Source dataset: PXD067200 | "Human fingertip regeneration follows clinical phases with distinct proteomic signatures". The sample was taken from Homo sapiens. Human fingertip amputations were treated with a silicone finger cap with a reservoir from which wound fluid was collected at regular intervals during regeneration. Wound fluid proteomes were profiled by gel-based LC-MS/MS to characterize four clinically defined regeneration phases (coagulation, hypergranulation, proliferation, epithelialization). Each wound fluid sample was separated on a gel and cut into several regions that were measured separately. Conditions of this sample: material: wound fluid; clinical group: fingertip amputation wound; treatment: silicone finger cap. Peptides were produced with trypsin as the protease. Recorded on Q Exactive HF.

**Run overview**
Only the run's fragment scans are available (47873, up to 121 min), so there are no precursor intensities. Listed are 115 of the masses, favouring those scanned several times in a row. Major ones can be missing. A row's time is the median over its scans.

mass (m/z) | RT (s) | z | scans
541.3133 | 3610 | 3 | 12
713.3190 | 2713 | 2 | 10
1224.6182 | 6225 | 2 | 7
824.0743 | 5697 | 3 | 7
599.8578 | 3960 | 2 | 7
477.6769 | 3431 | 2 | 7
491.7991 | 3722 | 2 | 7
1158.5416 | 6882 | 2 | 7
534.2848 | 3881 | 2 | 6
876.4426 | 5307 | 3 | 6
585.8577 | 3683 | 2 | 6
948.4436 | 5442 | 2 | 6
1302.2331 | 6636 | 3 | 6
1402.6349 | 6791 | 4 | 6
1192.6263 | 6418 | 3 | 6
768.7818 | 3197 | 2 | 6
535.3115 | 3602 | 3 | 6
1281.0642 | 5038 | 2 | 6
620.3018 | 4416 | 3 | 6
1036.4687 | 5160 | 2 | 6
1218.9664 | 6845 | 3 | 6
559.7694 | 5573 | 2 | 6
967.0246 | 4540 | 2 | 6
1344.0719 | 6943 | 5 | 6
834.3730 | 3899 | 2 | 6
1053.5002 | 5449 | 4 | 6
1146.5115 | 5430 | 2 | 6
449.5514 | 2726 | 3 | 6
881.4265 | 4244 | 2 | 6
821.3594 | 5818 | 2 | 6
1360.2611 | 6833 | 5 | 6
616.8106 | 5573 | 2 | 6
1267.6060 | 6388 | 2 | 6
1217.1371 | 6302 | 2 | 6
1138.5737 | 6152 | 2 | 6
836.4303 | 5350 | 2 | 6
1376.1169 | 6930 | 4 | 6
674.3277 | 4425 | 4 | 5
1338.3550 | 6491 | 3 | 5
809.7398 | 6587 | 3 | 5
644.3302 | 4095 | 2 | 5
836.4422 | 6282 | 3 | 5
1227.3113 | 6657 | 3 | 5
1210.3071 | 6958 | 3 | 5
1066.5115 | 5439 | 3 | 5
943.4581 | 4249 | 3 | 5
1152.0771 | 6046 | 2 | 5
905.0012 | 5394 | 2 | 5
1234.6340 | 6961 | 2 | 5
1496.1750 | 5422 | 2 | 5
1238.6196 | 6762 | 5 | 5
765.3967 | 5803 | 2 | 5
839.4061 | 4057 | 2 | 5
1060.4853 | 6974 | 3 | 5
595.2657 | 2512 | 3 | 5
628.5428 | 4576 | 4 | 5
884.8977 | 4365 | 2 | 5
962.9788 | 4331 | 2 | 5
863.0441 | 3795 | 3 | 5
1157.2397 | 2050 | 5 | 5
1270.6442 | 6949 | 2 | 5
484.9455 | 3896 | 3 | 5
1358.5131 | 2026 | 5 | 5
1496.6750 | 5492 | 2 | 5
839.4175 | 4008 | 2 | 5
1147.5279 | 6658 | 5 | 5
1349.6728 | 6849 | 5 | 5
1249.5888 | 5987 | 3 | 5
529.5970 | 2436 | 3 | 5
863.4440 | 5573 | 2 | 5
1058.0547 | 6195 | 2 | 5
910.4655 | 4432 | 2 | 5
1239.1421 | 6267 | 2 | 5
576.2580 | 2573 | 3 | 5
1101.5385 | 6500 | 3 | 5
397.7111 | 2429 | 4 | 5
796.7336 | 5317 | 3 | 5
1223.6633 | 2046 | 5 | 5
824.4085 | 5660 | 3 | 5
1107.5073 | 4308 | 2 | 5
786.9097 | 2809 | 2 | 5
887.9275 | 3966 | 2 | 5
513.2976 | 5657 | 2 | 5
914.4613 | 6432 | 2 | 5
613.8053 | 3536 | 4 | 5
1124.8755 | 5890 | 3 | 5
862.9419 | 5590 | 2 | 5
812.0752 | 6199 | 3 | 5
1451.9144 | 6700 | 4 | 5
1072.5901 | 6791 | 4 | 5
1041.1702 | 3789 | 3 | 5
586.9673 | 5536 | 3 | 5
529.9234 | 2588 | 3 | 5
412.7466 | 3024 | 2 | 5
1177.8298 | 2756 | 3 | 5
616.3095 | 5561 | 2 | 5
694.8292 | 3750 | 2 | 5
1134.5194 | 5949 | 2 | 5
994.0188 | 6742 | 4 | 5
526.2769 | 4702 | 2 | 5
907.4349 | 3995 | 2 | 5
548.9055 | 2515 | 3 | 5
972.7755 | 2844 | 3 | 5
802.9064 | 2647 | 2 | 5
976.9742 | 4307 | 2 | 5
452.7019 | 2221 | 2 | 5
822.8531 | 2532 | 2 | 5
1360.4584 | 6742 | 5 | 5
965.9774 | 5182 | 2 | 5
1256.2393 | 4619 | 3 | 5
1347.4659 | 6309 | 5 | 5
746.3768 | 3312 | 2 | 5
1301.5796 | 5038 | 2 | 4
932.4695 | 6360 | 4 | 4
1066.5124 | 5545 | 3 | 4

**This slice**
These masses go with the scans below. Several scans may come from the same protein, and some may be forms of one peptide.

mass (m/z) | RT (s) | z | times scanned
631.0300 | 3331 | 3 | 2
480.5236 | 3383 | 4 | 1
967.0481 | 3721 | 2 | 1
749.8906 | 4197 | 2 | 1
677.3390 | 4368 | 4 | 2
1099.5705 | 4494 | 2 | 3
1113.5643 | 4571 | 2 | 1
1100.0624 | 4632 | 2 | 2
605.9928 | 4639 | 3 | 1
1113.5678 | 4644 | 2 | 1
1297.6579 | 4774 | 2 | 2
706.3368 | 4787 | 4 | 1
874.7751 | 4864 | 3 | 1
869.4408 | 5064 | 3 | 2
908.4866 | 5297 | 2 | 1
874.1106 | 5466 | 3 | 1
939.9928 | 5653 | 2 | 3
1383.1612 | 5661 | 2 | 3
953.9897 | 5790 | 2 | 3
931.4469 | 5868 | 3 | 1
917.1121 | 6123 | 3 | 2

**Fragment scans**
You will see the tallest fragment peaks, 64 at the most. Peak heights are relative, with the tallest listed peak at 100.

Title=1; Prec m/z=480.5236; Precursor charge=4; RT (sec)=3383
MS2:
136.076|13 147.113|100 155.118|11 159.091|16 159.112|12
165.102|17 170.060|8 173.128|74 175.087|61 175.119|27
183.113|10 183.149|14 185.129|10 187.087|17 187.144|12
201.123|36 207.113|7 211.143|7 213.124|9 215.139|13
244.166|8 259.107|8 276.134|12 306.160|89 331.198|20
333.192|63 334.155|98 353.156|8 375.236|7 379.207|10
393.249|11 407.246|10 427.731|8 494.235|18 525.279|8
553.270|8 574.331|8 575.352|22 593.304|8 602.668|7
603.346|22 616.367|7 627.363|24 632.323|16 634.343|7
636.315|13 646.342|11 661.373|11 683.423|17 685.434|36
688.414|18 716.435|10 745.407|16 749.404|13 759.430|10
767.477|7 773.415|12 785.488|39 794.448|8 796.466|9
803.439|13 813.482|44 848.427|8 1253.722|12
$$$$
Identified fragments: 175.119 is y1; 375.236 is y3; 603.346 is y5; 716.435 is y6; 813.482 is y7; 407.246 is y7++; 1253.722 is y11; 627.363 is y11++; 803.439 is y14++; 602.668 is y16+++; 201.123 is b2; 183.113 is b2-H2O; 745.407 is b7-H2O; 173.128 is a2; 353.156 is internal-NTH
Peptide candidates:
  LSINTHPSQKPLS[Formyl]ITVR: possible, 60%
  LSINTHPS[Formyl]QKPLSITVR: unlikely, 25%
  something else: unlikely, 15%
Source protein: Complement C3 (C3, P01024), if the peptide is right

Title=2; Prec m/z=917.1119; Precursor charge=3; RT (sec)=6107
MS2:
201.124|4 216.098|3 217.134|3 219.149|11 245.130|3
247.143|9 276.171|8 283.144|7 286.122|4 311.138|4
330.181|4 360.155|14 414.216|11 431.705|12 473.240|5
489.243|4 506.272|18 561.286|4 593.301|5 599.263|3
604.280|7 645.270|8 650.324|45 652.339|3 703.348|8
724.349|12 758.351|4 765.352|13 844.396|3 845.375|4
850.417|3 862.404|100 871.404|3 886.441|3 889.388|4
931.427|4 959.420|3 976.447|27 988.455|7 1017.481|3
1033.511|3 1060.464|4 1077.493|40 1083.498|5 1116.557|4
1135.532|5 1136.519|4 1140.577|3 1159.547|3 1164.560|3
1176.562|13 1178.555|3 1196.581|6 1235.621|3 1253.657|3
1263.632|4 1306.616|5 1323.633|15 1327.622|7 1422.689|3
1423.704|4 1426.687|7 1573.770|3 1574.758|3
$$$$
Identified fragments: 506.272 is y4; 650.324 is y6; 765.352 is y7; 862.404 is y8; 431.705 is y8++; 976.447 is y9; 1077.493 is y10; 1176.562 is y11; 1323.633 is y12; 1422.689 is y13; 311.138 is b2; 724.349 is b6; 1083.498 is b9; 1196.581 is b10; 1327.622 is b11; 1426.687 is b12; 1573.770 is b13; 489.243 is y4-NH3; 844.396 is y8-H2O; 845.375 is y8-NH3; 959.420 is y9-NH3; 1060.464 is y10-NH3; 283.144 is a2; 201.124 is internal-VT; 216.098 is internal-TN; 217.134 is internal-PF-CO; 219.149 is internal-VF-CO; 245.130 is internal-PF; 247.143 is internal-VF; 276.171 is internal-FK; 286.122 is internal-PGM; 360.155 is internal-PFD; 414.216 is internal-KPGM; 473.240 is internal-PFDL; 604.280 is internal-PFDLM; 645.270 is internal-PGMPFD; 703.348 is internal-PFDLMV; 1423.704 is y13 isotope
Peptide candidates:
  YFKPGMPFDLMVFVTNPDGSPAYR: confident, 99%
Source protein: Complement C3 (C3, P01024)

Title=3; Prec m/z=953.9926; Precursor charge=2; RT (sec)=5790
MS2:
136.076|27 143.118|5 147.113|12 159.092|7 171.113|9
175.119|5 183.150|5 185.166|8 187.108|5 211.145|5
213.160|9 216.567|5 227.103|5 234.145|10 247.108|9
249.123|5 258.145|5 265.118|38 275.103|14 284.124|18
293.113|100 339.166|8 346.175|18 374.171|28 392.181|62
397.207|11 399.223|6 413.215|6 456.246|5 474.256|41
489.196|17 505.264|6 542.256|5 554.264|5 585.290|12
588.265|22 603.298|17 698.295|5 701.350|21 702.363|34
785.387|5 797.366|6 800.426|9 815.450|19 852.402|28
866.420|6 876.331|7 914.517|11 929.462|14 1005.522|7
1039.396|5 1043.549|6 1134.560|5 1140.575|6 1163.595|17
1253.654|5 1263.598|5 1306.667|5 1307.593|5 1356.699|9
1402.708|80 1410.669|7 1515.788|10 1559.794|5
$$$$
Identified fragments: 147.113 is y1; 474.256 is y4; 603.298 is y5; 702.363 is y6; 815.450 is y7; 914.517 is y8; 1402.708 is y12; 1515.788 is y13; 293.113 is b2; 392.181 is b3; 505.264 is b4; 258.145 is y2-H2O; 456.246 is y4-H2O; 585.290 is y5-H2O; 275.103 is b2-H2O; 374.171 is b3-H2O; 265.118 is a2; 183.150 is internal-LP-CO; 185.166 is internal-VL-CO; 211.145 is internal-LP; 213.160 is internal-VL; 227.103 is internal-EP; 489.196 is internal-PS[Formyl]FE; 588.265 is internal-PS[Formyl]FEV; 701.350 is internal-PS[Formyl]FEVI; 136.076 is Imm-Y
Peptide candidates:
  EYVLPS[Formyl]FEVIVEPTEK: probable, 85%
  something else: unlikely, 15%
Source protein: Complement C3 (C3, P01024)

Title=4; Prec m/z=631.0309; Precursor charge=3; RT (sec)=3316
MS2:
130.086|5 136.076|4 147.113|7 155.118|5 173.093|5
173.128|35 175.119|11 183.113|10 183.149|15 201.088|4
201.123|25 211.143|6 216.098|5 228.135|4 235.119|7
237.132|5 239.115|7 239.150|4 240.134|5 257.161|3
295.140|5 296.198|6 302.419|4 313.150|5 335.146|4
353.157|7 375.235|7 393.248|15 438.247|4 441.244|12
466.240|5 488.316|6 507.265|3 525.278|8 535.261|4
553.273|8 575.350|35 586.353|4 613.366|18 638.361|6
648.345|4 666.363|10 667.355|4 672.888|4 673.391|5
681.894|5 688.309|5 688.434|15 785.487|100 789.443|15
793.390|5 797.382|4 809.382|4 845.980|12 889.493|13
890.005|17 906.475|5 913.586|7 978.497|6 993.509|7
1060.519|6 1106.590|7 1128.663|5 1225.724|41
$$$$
Identified fragments: 175.119 is y1; 375.235 is y3; 488.316 is y4; 575.350 is y5; 688.434 is y6; 785.487 is y7; 393.248 is y7++; 913.586 is y8; 1128.663 is y10; 1225.724 is y11; 613.366 is y11++; 681.894 is y12++; 789.443 is y14++; 845.980 is y15++; 889.493 is y16++; 201.123 is b2; 666.363 is b6; 978.497 is b9; 1106.590 is b10; 257.161 is y2-NH3; 672.888 is y12-H2O++; 673.391 is y12-NH3++; 183.113 is b2-H2O; 296.198 is b3-H2O; 648.345 is b6-H2O; 173.128 is a2; 638.361 is a6; 183.149 is internal-PL-CO; 211.143 is internal-PL; 216.098 is internal-NT; 228.135 is internal-IN; 235.119 is internal-HP; 239.115 is internal-TH; 295.140 is internal-PSQ-H2O; 313.150 is internal-PSQ; 335.146 is internal-NTH-H2O; 353.157 is internal-NTH; 441.244 is internal-PSQK; 466.240 is internal-INTH
Peptide candidates:
  LSINTHPSQKPLSITVR: confident, 99%
Source protein: Complement C3 (C3, P01024)

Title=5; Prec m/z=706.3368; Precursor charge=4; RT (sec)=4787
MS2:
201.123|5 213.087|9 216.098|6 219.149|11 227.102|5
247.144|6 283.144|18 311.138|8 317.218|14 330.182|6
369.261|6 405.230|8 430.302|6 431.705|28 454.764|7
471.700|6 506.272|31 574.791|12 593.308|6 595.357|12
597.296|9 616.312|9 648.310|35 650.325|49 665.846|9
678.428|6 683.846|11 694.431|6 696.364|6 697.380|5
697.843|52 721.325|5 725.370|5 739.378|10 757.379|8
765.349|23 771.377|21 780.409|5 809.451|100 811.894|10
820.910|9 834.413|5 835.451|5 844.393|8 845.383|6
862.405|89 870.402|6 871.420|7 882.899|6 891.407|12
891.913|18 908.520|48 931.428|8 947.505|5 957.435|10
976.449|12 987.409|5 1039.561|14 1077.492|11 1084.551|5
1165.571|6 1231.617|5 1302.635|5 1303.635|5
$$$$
Identified fragments: 506.272 is y4; 765.349 is y7; 862.405 is y8; 431.705 is y8++; 976.449 is y9; 1077.492 is y10; 311.138 is b2; 593.308 is b4; 650.325 is b5; 844.393 is y8-H2O; 845.383 is y8-NH3; 283.144 is a2
Peptide candidates:
  YFK[Carbamidomethyl]PGM[Oxidation]PFDLMVFVTNPDGSPAYR: unlikely, 10%
  YFK[Carbamidomethyl]P[Oxidation]GMPFDLMVFVTNPDGSPAYR: unlikely, 10%
  YFK[Carbamidomethyl]PGMPFDLM[Oxidation]VFVTNPDGSPAYR: unlikely, 5%
  YFKPGM[Oxidation]PFD[Carbamidomethyl]LMVFVTNPDGSPAYR: unlikely, 5%
  something else: likely, 70%
Source protein: Complement C3 (C3, P01024), if the peptide is right

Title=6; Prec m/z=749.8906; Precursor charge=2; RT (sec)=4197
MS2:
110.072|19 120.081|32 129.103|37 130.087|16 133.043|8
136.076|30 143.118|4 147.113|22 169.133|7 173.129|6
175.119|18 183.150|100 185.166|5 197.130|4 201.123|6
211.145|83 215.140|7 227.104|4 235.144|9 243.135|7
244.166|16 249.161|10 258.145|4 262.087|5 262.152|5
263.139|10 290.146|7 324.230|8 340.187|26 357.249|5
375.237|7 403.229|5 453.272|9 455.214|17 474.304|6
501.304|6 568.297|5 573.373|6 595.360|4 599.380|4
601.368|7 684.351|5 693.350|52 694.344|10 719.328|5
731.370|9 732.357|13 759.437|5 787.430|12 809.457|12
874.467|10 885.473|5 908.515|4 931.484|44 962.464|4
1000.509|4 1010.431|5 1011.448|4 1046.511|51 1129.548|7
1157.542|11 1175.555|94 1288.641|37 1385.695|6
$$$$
Identified fragments: 175.119 is y1; 262.152 is y2; 375.237 is y3; 474.304 is y4; 573.373 is y5; 759.437 is y7; 874.467 is y8; 931.484 is y9; 1046.511 is y10; 1175.555 is y11; 1288.641 is y12; 1385.695 is y13; 693.350 is y13++; 211.145 is b2; 324.230 is b3; 453.272 is b4; 568.297 is b5; 1157.542 is y11-H2O; 684.351 is y13-H2O++; 183.150 is a2; 173.129 is internal-LS-CO; 201.123 is internal-LS; 215.140 is internal-IE-CO; 243.135 is internal-IE; 340.187 is internal-PIE; 455.214 is internal-PIED
Peptide candidates:
  IPIEDGS[Formyl]GEVVLSR: likely, 70%
  IPIEDGSGEVVLS[Formyl]R: unlikely, 5%
  something else: unlikely, 25%
Source protein: Complement C3 (C3, P01024), if the peptide is right

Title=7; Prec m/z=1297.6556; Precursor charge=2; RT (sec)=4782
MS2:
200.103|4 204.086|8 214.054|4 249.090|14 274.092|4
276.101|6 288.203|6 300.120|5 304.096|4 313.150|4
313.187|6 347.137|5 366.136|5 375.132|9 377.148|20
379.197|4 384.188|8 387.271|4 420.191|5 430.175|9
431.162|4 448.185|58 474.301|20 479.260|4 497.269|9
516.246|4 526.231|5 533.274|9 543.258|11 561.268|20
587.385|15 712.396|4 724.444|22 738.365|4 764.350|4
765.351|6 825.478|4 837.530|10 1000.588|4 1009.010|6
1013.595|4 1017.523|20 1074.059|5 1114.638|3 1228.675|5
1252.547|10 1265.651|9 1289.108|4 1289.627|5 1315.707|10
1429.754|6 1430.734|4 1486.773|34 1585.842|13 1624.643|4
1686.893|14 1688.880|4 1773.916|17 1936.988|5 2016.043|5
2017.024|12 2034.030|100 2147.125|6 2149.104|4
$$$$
Identified fragments: 288.203 is y2; 387.271 is y3; 474.301 is y4; 587.385 is y5; 724.444 is y6; 837.530 is y7; 1000.588 is y8; 1114.638 is y9; 1228.675 is y10; 1315.707 is y11; 1429.754 is y12; 1486.773 is y13; 1585.842 is y14; 1686.893 is y15; 1773.916 is y16; 1936.988 is y17; 2034.030 is y18; 1017.523 is y18++; 2147.125 is y19; 1074.059 is y19++; 249.090 is b2; 377.148 is b3; 448.185 is b4; 561.268 is b5; 2016.043 is y18-H2O; 2017.024 is y18-NH3; 1009.010 is y18-NH3++; 313.150 is b3-CH4SO; 384.188 is b4-CH4SO; 430.175 is b4-H2O; 431.162 is b4-NH3; 497.269 is b5-CH4SO; 543.258 is b5-H2O; 420.191 is a4; 533.274 is a5; 1265.651 is parent-CH4SO++; 200.103 is internal-QA; 276.101 is internal-M[Oxidation]Q; 313.187 is internal-QAL; 347.137 is internal-M[Oxidation]QA
Peptide candidates:
  TM[Oxidation]QALPYSTVGNSNNYLHLSVLR: confident, 99%
Source protein: Complement C3 (C3, P01024)

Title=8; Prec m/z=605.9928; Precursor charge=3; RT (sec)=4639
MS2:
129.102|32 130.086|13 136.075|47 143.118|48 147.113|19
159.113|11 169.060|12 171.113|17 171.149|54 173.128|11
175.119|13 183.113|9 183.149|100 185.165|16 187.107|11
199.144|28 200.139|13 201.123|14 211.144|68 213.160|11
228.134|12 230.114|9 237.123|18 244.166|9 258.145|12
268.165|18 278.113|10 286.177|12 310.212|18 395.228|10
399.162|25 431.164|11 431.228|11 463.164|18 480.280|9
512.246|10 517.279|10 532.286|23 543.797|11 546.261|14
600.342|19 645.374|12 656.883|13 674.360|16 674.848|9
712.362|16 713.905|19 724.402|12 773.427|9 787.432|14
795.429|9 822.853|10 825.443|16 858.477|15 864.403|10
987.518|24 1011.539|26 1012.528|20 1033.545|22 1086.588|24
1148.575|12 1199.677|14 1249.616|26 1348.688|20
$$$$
Identified fragments: 147.113 is y1; 395.228 is y3; 532.286 is y4; 645.374 is y5; 773.427 is y6; 1033.545 is y8; 517.279 is y8++; 1148.575 is y9; 1249.616 is y10; 1348.688 is y11; 674.848 is y11++; 258.145 is b3; 129.102 is y1-H2O; 130.086 is y1-NH3; 268.165 is internal-GIP; 310.212 is internal-PIV; 136.075 is Imm-Y
Peptide candidates:
  SGIPIVTS[Formyl]PYQIHFTK: probable, 85%
  something else: unlikely, 15%
Source protein: Complement C3 (C3, P01024)

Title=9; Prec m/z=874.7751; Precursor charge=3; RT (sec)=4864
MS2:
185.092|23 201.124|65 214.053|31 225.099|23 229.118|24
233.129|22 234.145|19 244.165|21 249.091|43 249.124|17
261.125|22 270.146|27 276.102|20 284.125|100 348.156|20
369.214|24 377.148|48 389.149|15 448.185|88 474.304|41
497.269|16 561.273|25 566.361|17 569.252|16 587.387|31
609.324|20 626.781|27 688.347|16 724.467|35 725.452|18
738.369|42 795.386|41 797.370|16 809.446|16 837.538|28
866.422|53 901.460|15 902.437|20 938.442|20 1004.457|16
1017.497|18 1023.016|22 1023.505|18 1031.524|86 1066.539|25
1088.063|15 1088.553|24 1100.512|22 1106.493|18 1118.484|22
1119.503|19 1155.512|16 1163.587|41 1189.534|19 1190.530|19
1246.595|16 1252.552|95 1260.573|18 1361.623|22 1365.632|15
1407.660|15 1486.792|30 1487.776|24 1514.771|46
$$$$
Identified fragments: 474.304 is y4; 587.387 is y5; 837.538 is y7; 1514.771 is y13; 901.460 is y16++; 1031.524 is y18++; 1088.063 is y19++; 249.091 is b2; 377.148 is b3; 448.185 is b4; 561.273 is b5; 1023.016 is y18-NH3++; 185.092 is b2-CH4SO; 497.269 is b5-CH4SO; 348.156 is internal-PYS
Peptide candidates:
  TM[Oxidation]QALPYSTVGNS[Formyl]NNYLHLSVLR: unlikely, 30%
  something else: likely, 70%
Source protein: Complement C3 (C3, P01024), if the peptide is right

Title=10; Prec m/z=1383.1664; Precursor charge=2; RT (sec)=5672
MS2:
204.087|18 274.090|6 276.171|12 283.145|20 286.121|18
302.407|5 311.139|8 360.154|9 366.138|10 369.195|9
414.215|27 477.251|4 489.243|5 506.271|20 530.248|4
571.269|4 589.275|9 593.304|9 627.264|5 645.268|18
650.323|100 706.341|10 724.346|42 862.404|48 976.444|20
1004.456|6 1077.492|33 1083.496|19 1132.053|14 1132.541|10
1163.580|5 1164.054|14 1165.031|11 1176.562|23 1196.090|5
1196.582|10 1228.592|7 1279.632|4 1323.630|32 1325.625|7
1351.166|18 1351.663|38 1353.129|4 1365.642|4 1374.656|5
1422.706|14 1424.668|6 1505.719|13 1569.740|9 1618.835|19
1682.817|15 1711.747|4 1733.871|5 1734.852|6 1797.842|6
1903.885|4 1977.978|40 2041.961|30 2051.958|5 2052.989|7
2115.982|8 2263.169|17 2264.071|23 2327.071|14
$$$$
Relative to scan 2, this peptide measures about 16.00 Da heavier. Recurring here: that scan's y4, y6, y8, y9, y10, y11, y12 and y13.
Identified fragments: 506.271 is y4; 650.323 is y6; 862.404 is y8; 976.444 is y9; 1077.492 is y10; 1176.562 is y11; 1323.630 is y12; 1422.706 is y13; 1569.740 is y14; 1682.817 is y15; 1797.842 is y16; 2041.961 is y18; 2327.071 is y21; 1164.054 is y21++; 311.139 is b2; 593.304 is b5; 724.346 is b6; 1083.496 is b9; 1196.582 is b10; 2115.982 is b18; 489.243 is y4-NH3; 1977.978 is y18-CH4SO; 706.341 is b6-H2O; 1424.668 is b12-H2O; 283.145 is a2; 1374.656 is parent-NH3++; 276.171 is internal-FK; 286.121 is internal-PGM; 360.154 is internal-PFD; 414.215 is internal-KPGM; 645.268 is internal-PGMPFD
Peptide candidates:
  YFKPGMPFDLM[Oxidation]VFVTNPDGSPAYR: confident, 99%
Source protein: Complement C3 (C3, P01024)

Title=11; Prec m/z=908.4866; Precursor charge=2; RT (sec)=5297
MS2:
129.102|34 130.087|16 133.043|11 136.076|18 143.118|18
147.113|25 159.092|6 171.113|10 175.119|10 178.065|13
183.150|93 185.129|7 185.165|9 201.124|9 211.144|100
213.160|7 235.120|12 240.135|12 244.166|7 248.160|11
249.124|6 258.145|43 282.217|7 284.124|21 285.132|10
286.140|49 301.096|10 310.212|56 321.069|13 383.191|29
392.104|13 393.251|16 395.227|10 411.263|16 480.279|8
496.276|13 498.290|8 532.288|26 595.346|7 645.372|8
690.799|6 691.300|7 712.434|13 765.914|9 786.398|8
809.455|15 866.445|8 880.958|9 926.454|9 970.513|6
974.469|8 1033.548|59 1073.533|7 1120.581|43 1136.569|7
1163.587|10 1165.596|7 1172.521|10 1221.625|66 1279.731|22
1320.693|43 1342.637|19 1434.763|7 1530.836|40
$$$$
Identified fragments: 147.113 is y1; 248.160 is y2; 395.227 is y3; 532.288 is y4; 645.372 is y5; 1033.548 is y8; 1120.581 is y9; 1221.625 is y10; 1320.693 is y11; 1530.836 is y13; 765.914 is y13++; 286.140 is b3; 383.191 is b4; 496.276 is b5; 595.346 is b6; 129.102 is y1-H2O; 130.087 is y1-NH3; 258.145 is a3; 143.118 is internal-GI-CO; 171.113 is internal-GI; 183.150 is internal-IP-CO; 185.165 is internal-IV-CO; 201.124 is internal-VT; 211.144 is internal-IP; 213.160 is internal-IV; 249.124 is internal-FT; 285.132 is internal-HF; 310.212 is internal-PIV; 411.263 is internal-PIVT; 498.290 is internal-PIVTS; 786.398 is internal-PYQIHF; 136.076 is Imm-Y
Peptide candidates:
  [Formyl]-SGIPIVTSPYQIHFTK: possible, 45%
  S[Formyl]GIPIVTSPYQIHFTK: possible, 40%
  something else: unlikely, 15%
Source protein: Complement C3 (C3, P01024)

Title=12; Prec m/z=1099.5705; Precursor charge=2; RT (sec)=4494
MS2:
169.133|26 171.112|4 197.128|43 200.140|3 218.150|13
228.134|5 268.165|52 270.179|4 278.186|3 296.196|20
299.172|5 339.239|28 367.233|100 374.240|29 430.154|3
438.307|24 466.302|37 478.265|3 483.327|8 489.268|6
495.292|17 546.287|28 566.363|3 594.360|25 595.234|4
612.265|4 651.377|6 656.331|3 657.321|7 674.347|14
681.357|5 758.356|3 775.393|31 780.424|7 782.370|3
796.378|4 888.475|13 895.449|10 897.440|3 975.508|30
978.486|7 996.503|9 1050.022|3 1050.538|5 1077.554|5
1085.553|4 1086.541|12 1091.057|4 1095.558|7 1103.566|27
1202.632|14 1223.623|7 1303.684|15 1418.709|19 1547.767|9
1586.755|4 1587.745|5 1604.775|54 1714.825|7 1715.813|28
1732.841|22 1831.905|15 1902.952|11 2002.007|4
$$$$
Identified fragments: 218.150 is y2; 374.240 is y4; 489.268 is y5; 546.287 is y6; 674.347 is y7; 775.393 is y8; 888.475 is y9; 975.508 is y10; 1103.566 is y11; 1202.632 is y12; 1303.684 is y13; 1418.709 is y14; 1547.767 is y15; 1604.775 is y16; 1732.841 is y17; 1831.905 is y18; 1902.952 is y19; 2002.007 is y20; 197.128 is b2; 296.196 is b3; 367.233 is b4; 466.302 is b5; 594.360 is b6; 651.377 is b7; 780.424 is b8; 895.449 is b9; 996.503 is b10; 1095.558 is b11; 1223.623 is b12; 200.140 is y2-H2O; 656.331 is y7-H2O; 657.321 is y7-NH3; 1085.553 is y11-H2O; 1086.541 is y11-NH3; 1586.755 is y16-H2O; 1587.745 is y16-NH3; 1714.825 is y17-H2O; 1715.813 is y17-NH3; 278.186 is b3-H2O; 978.486 is b10-H2O; 1077.554 is b11-H2O; 169.133 is a2; 339.239 is a4; 438.307 is a5; 566.363 is a6; 1091.057 is parent-NH3++; 171.112 is internal-VA; 228.134 is internal-VQ; 268.165 is internal-PVA; 270.179 is internal-VAV; 299.172 is internal-AVQ; 430.154 is internal-QGED; 495.292 is internal-PVAVQ
Peptide candidates:
  VPVAVQGEDTVQSLTQGDGVAK: confident, 99%
Source protein: Complement C3 (C3, P01024)

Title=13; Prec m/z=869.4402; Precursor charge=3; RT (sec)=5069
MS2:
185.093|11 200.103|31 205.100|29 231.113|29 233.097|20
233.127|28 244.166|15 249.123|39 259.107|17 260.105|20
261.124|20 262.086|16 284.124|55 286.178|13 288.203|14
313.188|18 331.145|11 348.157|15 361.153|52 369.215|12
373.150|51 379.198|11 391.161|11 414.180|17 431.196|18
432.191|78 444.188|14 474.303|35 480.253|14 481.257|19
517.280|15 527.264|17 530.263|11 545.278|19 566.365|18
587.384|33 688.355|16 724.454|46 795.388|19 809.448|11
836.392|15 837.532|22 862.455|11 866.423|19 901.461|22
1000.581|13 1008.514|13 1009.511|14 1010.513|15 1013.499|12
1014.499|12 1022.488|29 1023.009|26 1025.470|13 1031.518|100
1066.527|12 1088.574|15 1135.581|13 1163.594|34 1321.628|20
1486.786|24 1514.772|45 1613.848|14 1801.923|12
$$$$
Relative to scan 7, the neutral mass is about 12.00 Da heavier. Shared peaks include scan 7's y2, y4, y5, y6, y7 and y8.
Identified fragments: 288.203 is y2; 474.303 is y4; 587.384 is y5; 724.454 is y6; 837.532 is y7; 1000.581 is y8; 1514.772 is y13; 1613.848 is y14; 1801.923 is y16; 901.461 is y16++; 1031.518 is y18++; 233.097 is b2; 361.153 is b3; 432.191 is b4; 545.278 is b5; 1023.009 is y18-NH3++; 414.180 is b4-H2O; 527.264 is b5-H2O; 205.100 is a2; 517.280 is a5; 200.103 is internal-QA; 233.127 is internal-PY-CO; 260.105 is internal-MQ; 261.124 is internal-PY; 313.188 is internal-QAL; 331.145 is internal-MQA; 348.157 is internal-PYS
Peptide candidates:
  TMQALPYSTVGNS[Formyl]NNYLHLSVLR: likely, 80%
  something else: unlikely, 20%
Source protein: Complement C3 (C3, P01024), if the peptide is right

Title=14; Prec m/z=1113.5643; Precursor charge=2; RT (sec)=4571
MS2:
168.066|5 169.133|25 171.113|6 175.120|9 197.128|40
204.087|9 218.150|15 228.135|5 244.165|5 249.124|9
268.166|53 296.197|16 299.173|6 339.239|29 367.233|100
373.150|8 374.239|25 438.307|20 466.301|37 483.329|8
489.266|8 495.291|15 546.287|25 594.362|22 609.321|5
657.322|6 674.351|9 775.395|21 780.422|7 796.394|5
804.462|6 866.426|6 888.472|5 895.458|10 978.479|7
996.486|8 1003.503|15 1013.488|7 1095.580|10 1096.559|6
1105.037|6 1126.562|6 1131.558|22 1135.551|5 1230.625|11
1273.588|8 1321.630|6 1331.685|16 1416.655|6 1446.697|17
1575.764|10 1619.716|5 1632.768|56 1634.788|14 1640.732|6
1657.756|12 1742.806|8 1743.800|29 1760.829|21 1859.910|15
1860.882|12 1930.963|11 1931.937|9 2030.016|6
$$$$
Compared with scan 12, this peptide measures about 27.99 Da heavier. Shared peaks include scan 12's b11, y2, y4, y5, y6, y7, y8 and y9. Moved by the same mass: that scan's y10 to 1003.503, y11 to 1131.558, y12 to 1230.625, y13 to 1331.685, y14 to 1446.697.
Identified fragments: 218.150 is y2; 374.239 is y4; 489.266 is y5; 546.287 is y6; 674.351 is y7; 775.395 is y8; 888.472 is y9; 1003.503 is y10; 1131.558 is y11; 1230.625 is y12; 1331.685 is y13; 1446.697 is y14; 1575.764 is y15; 1632.768 is y16; 1760.829 is y17; 1859.910 is y18; 1930.963 is y19; 2030.016 is y20; 197.128 is b2; 296.197 is b3; 367.233 is b4; 466.301 is b5; 594.362 is b6; 780.422 is b8; 895.458 is b9; 996.486 is b10; 1095.580 is b11; 657.322 is y7-NH3; 1742.806 is y17-H2O; 1743.800 is y17-NH3; 978.479 is b10-H2O; 1321.630 is b13-NH3; 169.133 is a2; 339.239 is a4; 438.307 is a5; 1105.037 is parent-NH3++; 171.113 is internal-VA; 228.135 is internal-VQ; 268.166 is internal-PVA; 299.173 is internal-AVQ; 495.291 is internal-PVAVQ
Peptide candidates:
  VPVAVQGEDTVQS[Formyl]LTQGDGVAK: probable, 90%
Source protein: Complement C3 (C3, P01024)

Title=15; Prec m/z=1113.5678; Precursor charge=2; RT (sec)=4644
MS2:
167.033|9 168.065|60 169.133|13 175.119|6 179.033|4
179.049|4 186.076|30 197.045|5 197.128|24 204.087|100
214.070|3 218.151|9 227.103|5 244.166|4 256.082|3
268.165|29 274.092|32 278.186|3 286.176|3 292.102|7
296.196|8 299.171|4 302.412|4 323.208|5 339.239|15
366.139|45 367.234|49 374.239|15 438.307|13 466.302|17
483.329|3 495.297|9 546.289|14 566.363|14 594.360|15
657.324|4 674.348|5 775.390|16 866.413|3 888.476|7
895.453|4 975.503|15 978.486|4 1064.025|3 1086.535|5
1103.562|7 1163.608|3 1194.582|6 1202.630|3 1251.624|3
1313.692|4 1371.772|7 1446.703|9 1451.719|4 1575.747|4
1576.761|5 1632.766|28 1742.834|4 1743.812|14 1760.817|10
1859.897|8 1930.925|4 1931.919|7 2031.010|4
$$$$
Same precursor as scan 14. A modification may sit on another residue here, which would move the fragments between the two sites. Recurring here: scan 14's y8, y9, y14, y15, y16, y17, y18 and y19.
Identified fragments: 218.151 is y2; 374.239 is y4; 546.289 is y6; 674.348 is y7; 775.390 is y8; 888.476 is y9; 975.503 is y10; 1103.562 is y11; 1202.630 is y12; 1446.703 is y14; 1575.747 is y15; 1632.766 is y16; 1760.817 is y17; 1859.897 is y18; 1930.925 is y19; 1064.025 is y21++; 197.128 is b2; 296.196 is b3; 367.234 is b4; 466.302 is b5; 594.360 is b6; 895.453 is b9; 1251.624 is b12; 1451.719 is b14; 657.324 is y7-NH3; 1086.535 is y11-NH3; 1742.834 is y17-H2O; 1743.812 is y17-NH3; 278.186 is b3-H2O; 169.133 is a2; 339.239 is a4; 438.307 is a5; 566.363 is a6; 268.165 is internal-PVA; 299.171 is internal-AVQ; 1576.761 is y15 isotope; 1931.919 is y19 isotope
Peptide candidates:
  VPVAVQGEDT[Formyl]VQSLTQGDGVAK: probable, 90%
Source protein: Complement C3 (C3, P01024)

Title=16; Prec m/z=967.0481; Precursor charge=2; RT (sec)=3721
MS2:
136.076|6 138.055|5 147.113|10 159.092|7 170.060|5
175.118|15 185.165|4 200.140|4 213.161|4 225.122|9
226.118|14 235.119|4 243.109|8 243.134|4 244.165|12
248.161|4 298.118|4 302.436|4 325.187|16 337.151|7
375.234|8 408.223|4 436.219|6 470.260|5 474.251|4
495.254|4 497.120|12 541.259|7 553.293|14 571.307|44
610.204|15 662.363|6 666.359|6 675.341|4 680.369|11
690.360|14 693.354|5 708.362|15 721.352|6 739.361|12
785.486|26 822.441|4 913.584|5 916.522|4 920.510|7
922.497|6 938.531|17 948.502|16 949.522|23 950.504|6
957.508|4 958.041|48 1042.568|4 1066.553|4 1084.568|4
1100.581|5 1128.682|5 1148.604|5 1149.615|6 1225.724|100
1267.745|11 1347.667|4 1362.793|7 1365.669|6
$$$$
Compared with scan 4, the neutral mass is about 42.01 Da heavier. The peaks in common include that scan's y1, y3, y7, y8, y10 and y11. Shifted by that mass: scan 4's b2 to 243.134, b6 to 708.362, b10 to 1148.604.
Identified fragments: 175.118 is y1; 375.234 is y3; 785.486 is y7; 913.584 is y8; 1128.682 is y10; 1225.724 is y11; 1362.793 is y12; 243.134 is b2; 470.260 is b4; 571.307 is b5; 708.362 is b6; 1148.604 is b10; 225.122 is b2-H2O; 553.293 is b5-H2O; 690.360 is b6-H2O; 680.369 is a6; 958.041 is parent-H2O++; 235.119 is internal-HP; 1149.615 is b10 isotope
Peptide candidates:
  [Acetyl]-LSINTHPSQKPLSITVR: probable, 90%
Source protein: Complement C3 (C3, P01024)

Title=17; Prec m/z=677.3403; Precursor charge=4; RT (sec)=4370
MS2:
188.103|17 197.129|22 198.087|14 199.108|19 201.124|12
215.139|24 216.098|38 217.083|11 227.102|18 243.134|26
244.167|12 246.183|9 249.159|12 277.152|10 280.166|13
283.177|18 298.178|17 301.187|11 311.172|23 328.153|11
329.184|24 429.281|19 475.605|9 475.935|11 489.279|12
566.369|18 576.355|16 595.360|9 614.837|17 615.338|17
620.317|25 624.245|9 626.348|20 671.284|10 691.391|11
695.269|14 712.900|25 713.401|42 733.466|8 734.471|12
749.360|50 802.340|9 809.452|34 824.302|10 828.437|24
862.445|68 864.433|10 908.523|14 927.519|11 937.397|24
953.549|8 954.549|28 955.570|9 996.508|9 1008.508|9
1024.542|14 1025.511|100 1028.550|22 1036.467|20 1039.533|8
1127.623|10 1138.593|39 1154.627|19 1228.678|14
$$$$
Identified fragments: 429.281 is y4; 576.355 is y5; 691.391 is y6; 828.437 is y7; 927.519 is y8; 1028.550 is y9; 1127.623 is y10; 1228.678 is y11; 614.837 is y11++; 712.900 is y13++; 475.605 is y13+++; 1008.508 is b19++; 280.166 is y5-NH3++; 996.508 is y19-H2O++; 475.935 is y13+++ isotope; 615.338 is y11++ isotope; 713.401 is y13++ isotope
Peptide candidates:
  M[Oxidation]VLEAHDAQGDVPVTVTVHDFPGKK: likely, 75%
  MVLEAH[Oxidation]DAQGDVPVTVTVHDFPGKK: unlikely, 10%
Source protein: Complement C3 (C3, P01024)

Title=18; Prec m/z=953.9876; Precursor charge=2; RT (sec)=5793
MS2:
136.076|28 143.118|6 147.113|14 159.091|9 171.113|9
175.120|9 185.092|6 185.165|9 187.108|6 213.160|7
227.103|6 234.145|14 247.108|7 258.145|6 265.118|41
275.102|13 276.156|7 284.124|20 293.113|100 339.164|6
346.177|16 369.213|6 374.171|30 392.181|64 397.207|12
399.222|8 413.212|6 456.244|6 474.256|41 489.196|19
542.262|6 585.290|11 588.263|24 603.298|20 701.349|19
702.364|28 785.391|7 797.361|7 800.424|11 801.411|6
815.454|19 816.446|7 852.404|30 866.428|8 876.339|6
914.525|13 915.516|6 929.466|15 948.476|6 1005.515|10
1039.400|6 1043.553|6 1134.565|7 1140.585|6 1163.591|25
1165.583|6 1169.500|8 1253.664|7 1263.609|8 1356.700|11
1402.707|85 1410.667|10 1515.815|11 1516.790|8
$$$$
Same precursor as scan 3 and at about the same time. The peaks in common include that scan's b3, y1, y4, y5, y6, y7, y8 and y12.
Identified fragments: 147.113 is y1; 276.156 is y2; 474.256 is y4; 603.298 is y5; 702.364 is y6; 815.454 is y7; 914.525 is y8; 1043.553 is y9; 1402.707 is y12; 293.113 is b2; 392.181 is b3; 258.145 is y2-H2O; 456.244 is y4-H2O; 585.290 is y5-H2O; 275.102 is b2-H2O; 374.171 is b3-H2O; 265.118 is a2; 185.165 is internal-VL-CO; 213.160 is internal-VL; 227.103 is internal-EP; 489.196 is internal-PS[Formyl]FE; 588.263 is internal-PS[Formyl]FEV; 701.349 is internal-PS[Formyl]FEVI; 136.076 is Imm-Y
Peptide candidates:
  EYVLPS[Formyl]FEVIVEPTEK: probable, 85%
  something else: unlikely, 15%
Source protein: Complement C3 (C3, P01024)

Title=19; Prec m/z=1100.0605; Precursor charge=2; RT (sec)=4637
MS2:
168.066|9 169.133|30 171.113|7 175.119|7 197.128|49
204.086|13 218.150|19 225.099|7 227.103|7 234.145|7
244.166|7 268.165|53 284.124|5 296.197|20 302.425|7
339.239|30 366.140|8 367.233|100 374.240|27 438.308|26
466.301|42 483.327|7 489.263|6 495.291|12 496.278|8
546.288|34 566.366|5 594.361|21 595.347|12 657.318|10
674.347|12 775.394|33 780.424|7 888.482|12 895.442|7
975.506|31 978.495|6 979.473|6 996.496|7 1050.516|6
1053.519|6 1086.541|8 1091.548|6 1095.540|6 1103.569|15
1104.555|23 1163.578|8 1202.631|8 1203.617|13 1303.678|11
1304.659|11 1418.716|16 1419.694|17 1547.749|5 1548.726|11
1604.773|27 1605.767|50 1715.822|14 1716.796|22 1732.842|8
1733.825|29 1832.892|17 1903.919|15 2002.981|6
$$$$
Relative to scan 12, the neutral mass is about 0.98 Da heavier. Recurring here: that scan's y2, y4, y5, y6, y7, y8, y9 and y10. Shifted by that mass: scan 12's y11 to 1104.555, y12 to 1203.617, y13 to 1304.659, y14 to 1419.694, y15 to 1548.726.
Identified fragments: 218.150 is y2; 374.240 is y4; 489.263 is y5; 546.288 is y6; 674.347 is y7; 775.394 is y8; 888.482 is y9; 975.506 is y10; 1104.555 is y11; 1203.617 is y12; 1304.659 is y13; 1419.694 is y14; 1548.726 is y15; 1605.767 is y16; 1733.825 is y17; 1832.892 is y18; 1903.919 is y19; 2002.981 is y20; 1050.516 is y21++; 197.128 is b2; 296.197 is b3; 367.233 is b4; 466.301 is b5; 594.361 is b6; 780.424 is b8; 895.442 is b9; 996.496 is b10; 657.318 is y7-NH3; 1086.541 is y11-H2O; 1715.822 is y17-H2O; 1716.796 is y17-NH3; 978.495 is b10-H2O; 979.473 is b10-NH3; 169.133 is a2; 339.239 is a4; 438.308 is a5; 566.366 is a6; 1091.548 is parent-NH3++; 171.113 is internal-VA; 268.165 is internal-PVA; 495.291 is internal-PVAVQ
Peptide candidates:
  VPVAVQGEDTVQ[Deamidated]SLTQGDGVAK: probable, 95%
Source protein: Complement C3 (C3, P01024)

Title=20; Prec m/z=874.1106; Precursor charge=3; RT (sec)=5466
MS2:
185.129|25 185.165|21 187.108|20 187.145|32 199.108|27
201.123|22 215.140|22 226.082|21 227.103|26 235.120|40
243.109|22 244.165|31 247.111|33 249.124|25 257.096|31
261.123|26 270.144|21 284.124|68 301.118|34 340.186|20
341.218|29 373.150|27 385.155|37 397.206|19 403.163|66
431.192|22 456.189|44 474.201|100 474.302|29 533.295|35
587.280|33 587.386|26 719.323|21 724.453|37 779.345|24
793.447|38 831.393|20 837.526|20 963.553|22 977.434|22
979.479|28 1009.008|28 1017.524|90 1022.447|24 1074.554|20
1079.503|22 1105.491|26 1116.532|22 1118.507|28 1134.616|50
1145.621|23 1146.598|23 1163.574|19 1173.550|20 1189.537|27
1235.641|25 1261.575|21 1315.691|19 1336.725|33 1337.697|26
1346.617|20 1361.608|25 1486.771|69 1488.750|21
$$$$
Identified fragments: 474.302 is y4; 587.386 is y5; 724.453 is y6; 837.526 is y7; 1486.771 is y13; 1017.524 is y18++; 403.163 is b3; 474.201 is b4; 587.280 is b5; 1009.008 is y18-NH3++; 257.096 is b2-H2O; 385.155 is b3-H2O; 456.189 is b4-H2O; 1116.532 is b10-H2O; 1173.550 is b11-H2O; 247.111 is a2
Peptide candidates:
  [Acetyl]-TMQALPYSTVGNSNNYLHLSVLR: unlikely, 35%
  something else: likely, 65%
Source protein: Complement C3 (C3, P01024), if the peptide is right

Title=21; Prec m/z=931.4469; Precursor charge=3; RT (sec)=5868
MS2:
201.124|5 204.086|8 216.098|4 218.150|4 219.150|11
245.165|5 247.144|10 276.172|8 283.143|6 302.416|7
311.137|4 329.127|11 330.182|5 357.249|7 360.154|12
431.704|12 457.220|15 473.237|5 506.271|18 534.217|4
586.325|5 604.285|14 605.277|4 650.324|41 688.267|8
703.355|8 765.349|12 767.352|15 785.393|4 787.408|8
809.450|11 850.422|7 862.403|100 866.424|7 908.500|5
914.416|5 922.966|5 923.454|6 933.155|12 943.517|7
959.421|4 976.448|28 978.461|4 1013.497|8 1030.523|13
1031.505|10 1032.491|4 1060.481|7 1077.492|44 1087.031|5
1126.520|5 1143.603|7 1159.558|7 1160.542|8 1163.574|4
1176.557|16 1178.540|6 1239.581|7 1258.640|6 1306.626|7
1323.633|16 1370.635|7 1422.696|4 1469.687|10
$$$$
Against scan 2, this peptide measures about 43.01 Da heavier. Shared peaks include that scan's y7, y8, y8++, y9, y10, y11, y12 and y13. Shifted by that mass: that scan's b6 to 767.352, b10 to 1239.581, b11 to 1370.635, b12 to 1469.687.
Identified fragments: 506.271 is y4; 650.324 is y6; 765.349 is y7; 862.403 is y8; 431.704 is y8++; 976.448 is y9; 1077.492 is y10; 1176.557 is y11; 1323.633 is y12; 1422.696 is y13; 1013.497 is y18++; 311.137 is b2; 767.352 is b6; 1239.581 is b10; 1370.635 is b11; 1469.687 is b12; 959.421 is y9-NH3; 283.143 is a2; 201.124 is internal-VT; 216.098 is internal-TN; 219.150 is internal-VF-CO; 247.144 is internal-VF; 360.154 is internal-PFD; 457.220 is internal-K[Carbamyl]PGM; 473.237 is internal-PFDL
Peptide candidates:
  YFK[Carbamyl]PGMPFDLMVFVTNPDGSPAYR: likely, 70%
  [Carbamyl]-YFKPGMPFDLMVFVTNPDGSPAYR: unlikely, 15%
  something else: unlikely, 15%
Source protein: Complement C3 (C3, P01024)

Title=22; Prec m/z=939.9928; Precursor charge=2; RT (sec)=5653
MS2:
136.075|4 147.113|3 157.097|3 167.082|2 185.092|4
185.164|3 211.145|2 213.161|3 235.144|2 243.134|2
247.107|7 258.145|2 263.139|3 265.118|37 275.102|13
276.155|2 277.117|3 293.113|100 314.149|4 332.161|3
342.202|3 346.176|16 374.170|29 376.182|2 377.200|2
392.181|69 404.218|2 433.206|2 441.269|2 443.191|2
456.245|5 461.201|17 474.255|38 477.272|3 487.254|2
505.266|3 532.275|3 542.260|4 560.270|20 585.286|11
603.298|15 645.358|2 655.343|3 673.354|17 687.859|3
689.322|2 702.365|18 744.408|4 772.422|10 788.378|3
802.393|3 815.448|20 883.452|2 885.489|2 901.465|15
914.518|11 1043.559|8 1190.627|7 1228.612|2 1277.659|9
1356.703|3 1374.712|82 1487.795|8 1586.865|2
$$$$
Against scan 18, the neutral mass is about 27.99 Da lighter. The peaks in common include that scan's y1, y2, y4, y5, y6, y7, y8 and y9. Shifted by that mass: that scan's y12 to 1374.712.
Identified fragments: 147.113 is y1; 276.155 is y2; 377.200 is y3; 474.255 is y4; 603.298 is y5; 702.365 is y6; 815.448 is y7; 914.518 is y8; 1043.559 is y9; 1190.627 is y10; 1277.659 is y11; 1374.712 is y12; 687.859 is y12++; 1487.795 is y13; 744.408 is y13++; 1586.865 is y14; 293.113 is b2; 392.181 is b3; 505.266 is b4; 258.145 is y2-H2O; 456.245 is y4-H2O; 585.286 is y5-H2O; 1356.703 is y12-H2O; 275.102 is b2-H2O; 374.170 is b3-H2O; 487.254 is b4-H2O; 265.118 is a2; 477.272 is a4; 157.097 is internal-PS-CO; 167.082 is internal-PS-H2O; 185.092 is internal-PS; 185.164 is internal-VL-CO; 211.145 is internal-LP; 213.161 is internal-VL; 235.144 is internal-YV-CO; 263.139 is internal-YV; 277.117 is internal-FE; 314.149 is internal-PSF-H2O; 332.161 is internal-PSF; 342.202 is internal-EVI; 441.269 is internal-EVIV; 461.201 is internal-PSFE; 560.270 is internal-PSFEV; 673.354 is internal-PSFEVI; 136.075 is Imm-Y
Peptide candidates:
  EYVLPSFEVIVEPTEK: confident, 99%
Source protein: Complement C3 (C3, P01024)

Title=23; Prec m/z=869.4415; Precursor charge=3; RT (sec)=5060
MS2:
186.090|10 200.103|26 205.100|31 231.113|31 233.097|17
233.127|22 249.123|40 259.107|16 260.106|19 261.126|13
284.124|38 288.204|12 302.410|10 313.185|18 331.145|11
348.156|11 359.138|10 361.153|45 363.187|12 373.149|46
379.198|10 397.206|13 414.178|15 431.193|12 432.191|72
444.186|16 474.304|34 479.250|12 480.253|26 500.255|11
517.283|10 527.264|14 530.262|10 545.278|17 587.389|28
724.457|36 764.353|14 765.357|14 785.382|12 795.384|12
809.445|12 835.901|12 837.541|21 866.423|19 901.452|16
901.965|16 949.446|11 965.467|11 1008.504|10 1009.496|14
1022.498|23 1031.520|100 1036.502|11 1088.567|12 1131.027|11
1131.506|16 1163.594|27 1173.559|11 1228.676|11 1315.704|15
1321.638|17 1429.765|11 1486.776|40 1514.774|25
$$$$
Against scan 7, the neutral mass is about 12.01 Da heavier. Recurring here: scan 7's y4, y5, y6, y7, y10, y11, y12 and y13.
Identified fragments: 288.204 is y2; 474.304 is y4; 587.389 is y5; 724.457 is y6; 837.541 is y7; 1228.676 is y10; 1315.704 is y11; 1429.765 is y12; 1486.776 is y13; 901.452 is y16++; 1031.520 is y18++; 233.097 is b2; 361.153 is b3; 432.191 is b4; 545.278 is b5; 1022.498 is y18-H2O++; 414.178 is b4-H2O; 527.264 is b5-H2O; 205.100 is a2; 517.283 is a5; 200.103 is internal-QA; 233.127 is internal-PY-CO; 260.106 is internal-MQ; 261.126 is internal-PY; 313.185 is internal-QAL; 331.145 is internal-MQA; 373.149 is internal-GNSN
Peptide candidates:
  TMQALPYS[Formyl]TVGNSNNYLHLSVLR: possible, 50%
  TMQALPYST[Formyl]VGNSNNYLHLSVLR: unlikely, 35%
  something else: unlikely, 15%
Source protein: Complement C3 (C3, P01024)

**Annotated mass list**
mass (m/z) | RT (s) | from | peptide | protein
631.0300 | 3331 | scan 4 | LSINTHPSQKPLSITVR | C3
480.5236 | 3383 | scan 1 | LSINTHPSQKPLS[Formyl]ITVR (uncertain) | C3, if the peptide is right
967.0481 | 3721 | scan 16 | [Acetyl]-LSINTHPSQKPLSITVR | C3
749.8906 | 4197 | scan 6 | IPIEDGS[Formyl]GEVVLSR (uncertain) | C3, if the peptide is right
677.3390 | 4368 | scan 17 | M[Oxidation]VLEAHDAQGDVPVTVTVHDFPGKK (site uncertain) | C3
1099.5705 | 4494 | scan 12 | VPVAVQGEDTVQSLTQGDGVAK | C3
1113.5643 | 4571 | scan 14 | VPVAVQGEDTVQS[Formyl]LTQGDGVAK | C3
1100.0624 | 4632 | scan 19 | VPVAVQGEDTVQ[Deamidated]SLTQGDGVAK | C3
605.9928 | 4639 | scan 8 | SGIPIVTS[Formyl]PYQIHFTK | C3
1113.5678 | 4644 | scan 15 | VPVAVQGEDT[Formyl]VQSLTQGDGVAK | C3
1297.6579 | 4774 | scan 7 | TM[Oxidation]QALPYSTVGNSNNYLHLSVLR | C3
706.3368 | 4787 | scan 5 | YFK[Carbamidomethyl]PGM[Oxidation]PFDLMVFVTNPDGSPAYR (only a guess) | C3, if the peptide is right
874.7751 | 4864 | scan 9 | TM[Oxidation]QALPYSTVGNS[Formyl]NNYLHLSVLR (only a guess) | C3, if the peptide is right
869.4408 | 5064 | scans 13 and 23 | TMQALPYSTVGNS[Formyl]NNYLHLSVLR (uncertain) | C3, if the peptide is right
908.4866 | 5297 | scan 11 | [Formyl]-SGIPIVTSPYQIHFTK (site uncertain) | C3
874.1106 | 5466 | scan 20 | [Acetyl]-TMQALPYSTVGNSNNYLHLSVLR (only a guess) | C3, if the peptide is right
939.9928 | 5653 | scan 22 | EYVLPSFEVIVEPTEK | C3
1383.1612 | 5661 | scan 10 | YFKPGMPFDLM[Oxidation]VFVTNPDGSPAYR | C3
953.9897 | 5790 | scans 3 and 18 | EYVLPS[Formyl]FEVIVEPTEK | C3
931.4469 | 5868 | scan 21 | YFK[Carbamyl]PGMPFDLMVFVTNPDGSPAYR (site uncertain) | C3
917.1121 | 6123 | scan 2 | YFKPGMPFDLMVFVTNPDGSPAYR | C3

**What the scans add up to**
- Scans 2, 3, 4, 7, 8, 10, 11, 12, 14, 15, 16, 17, 18, 19, 21, 22 and 23: 7 peptides of Complement C3 (C3, P01024). These scans cover residues 42-66, 226-241, 344-359, 363-425 and 440-462 of its 1663 residues. Scans 1, 5, 6, 9, 13 and 20 may belong here too.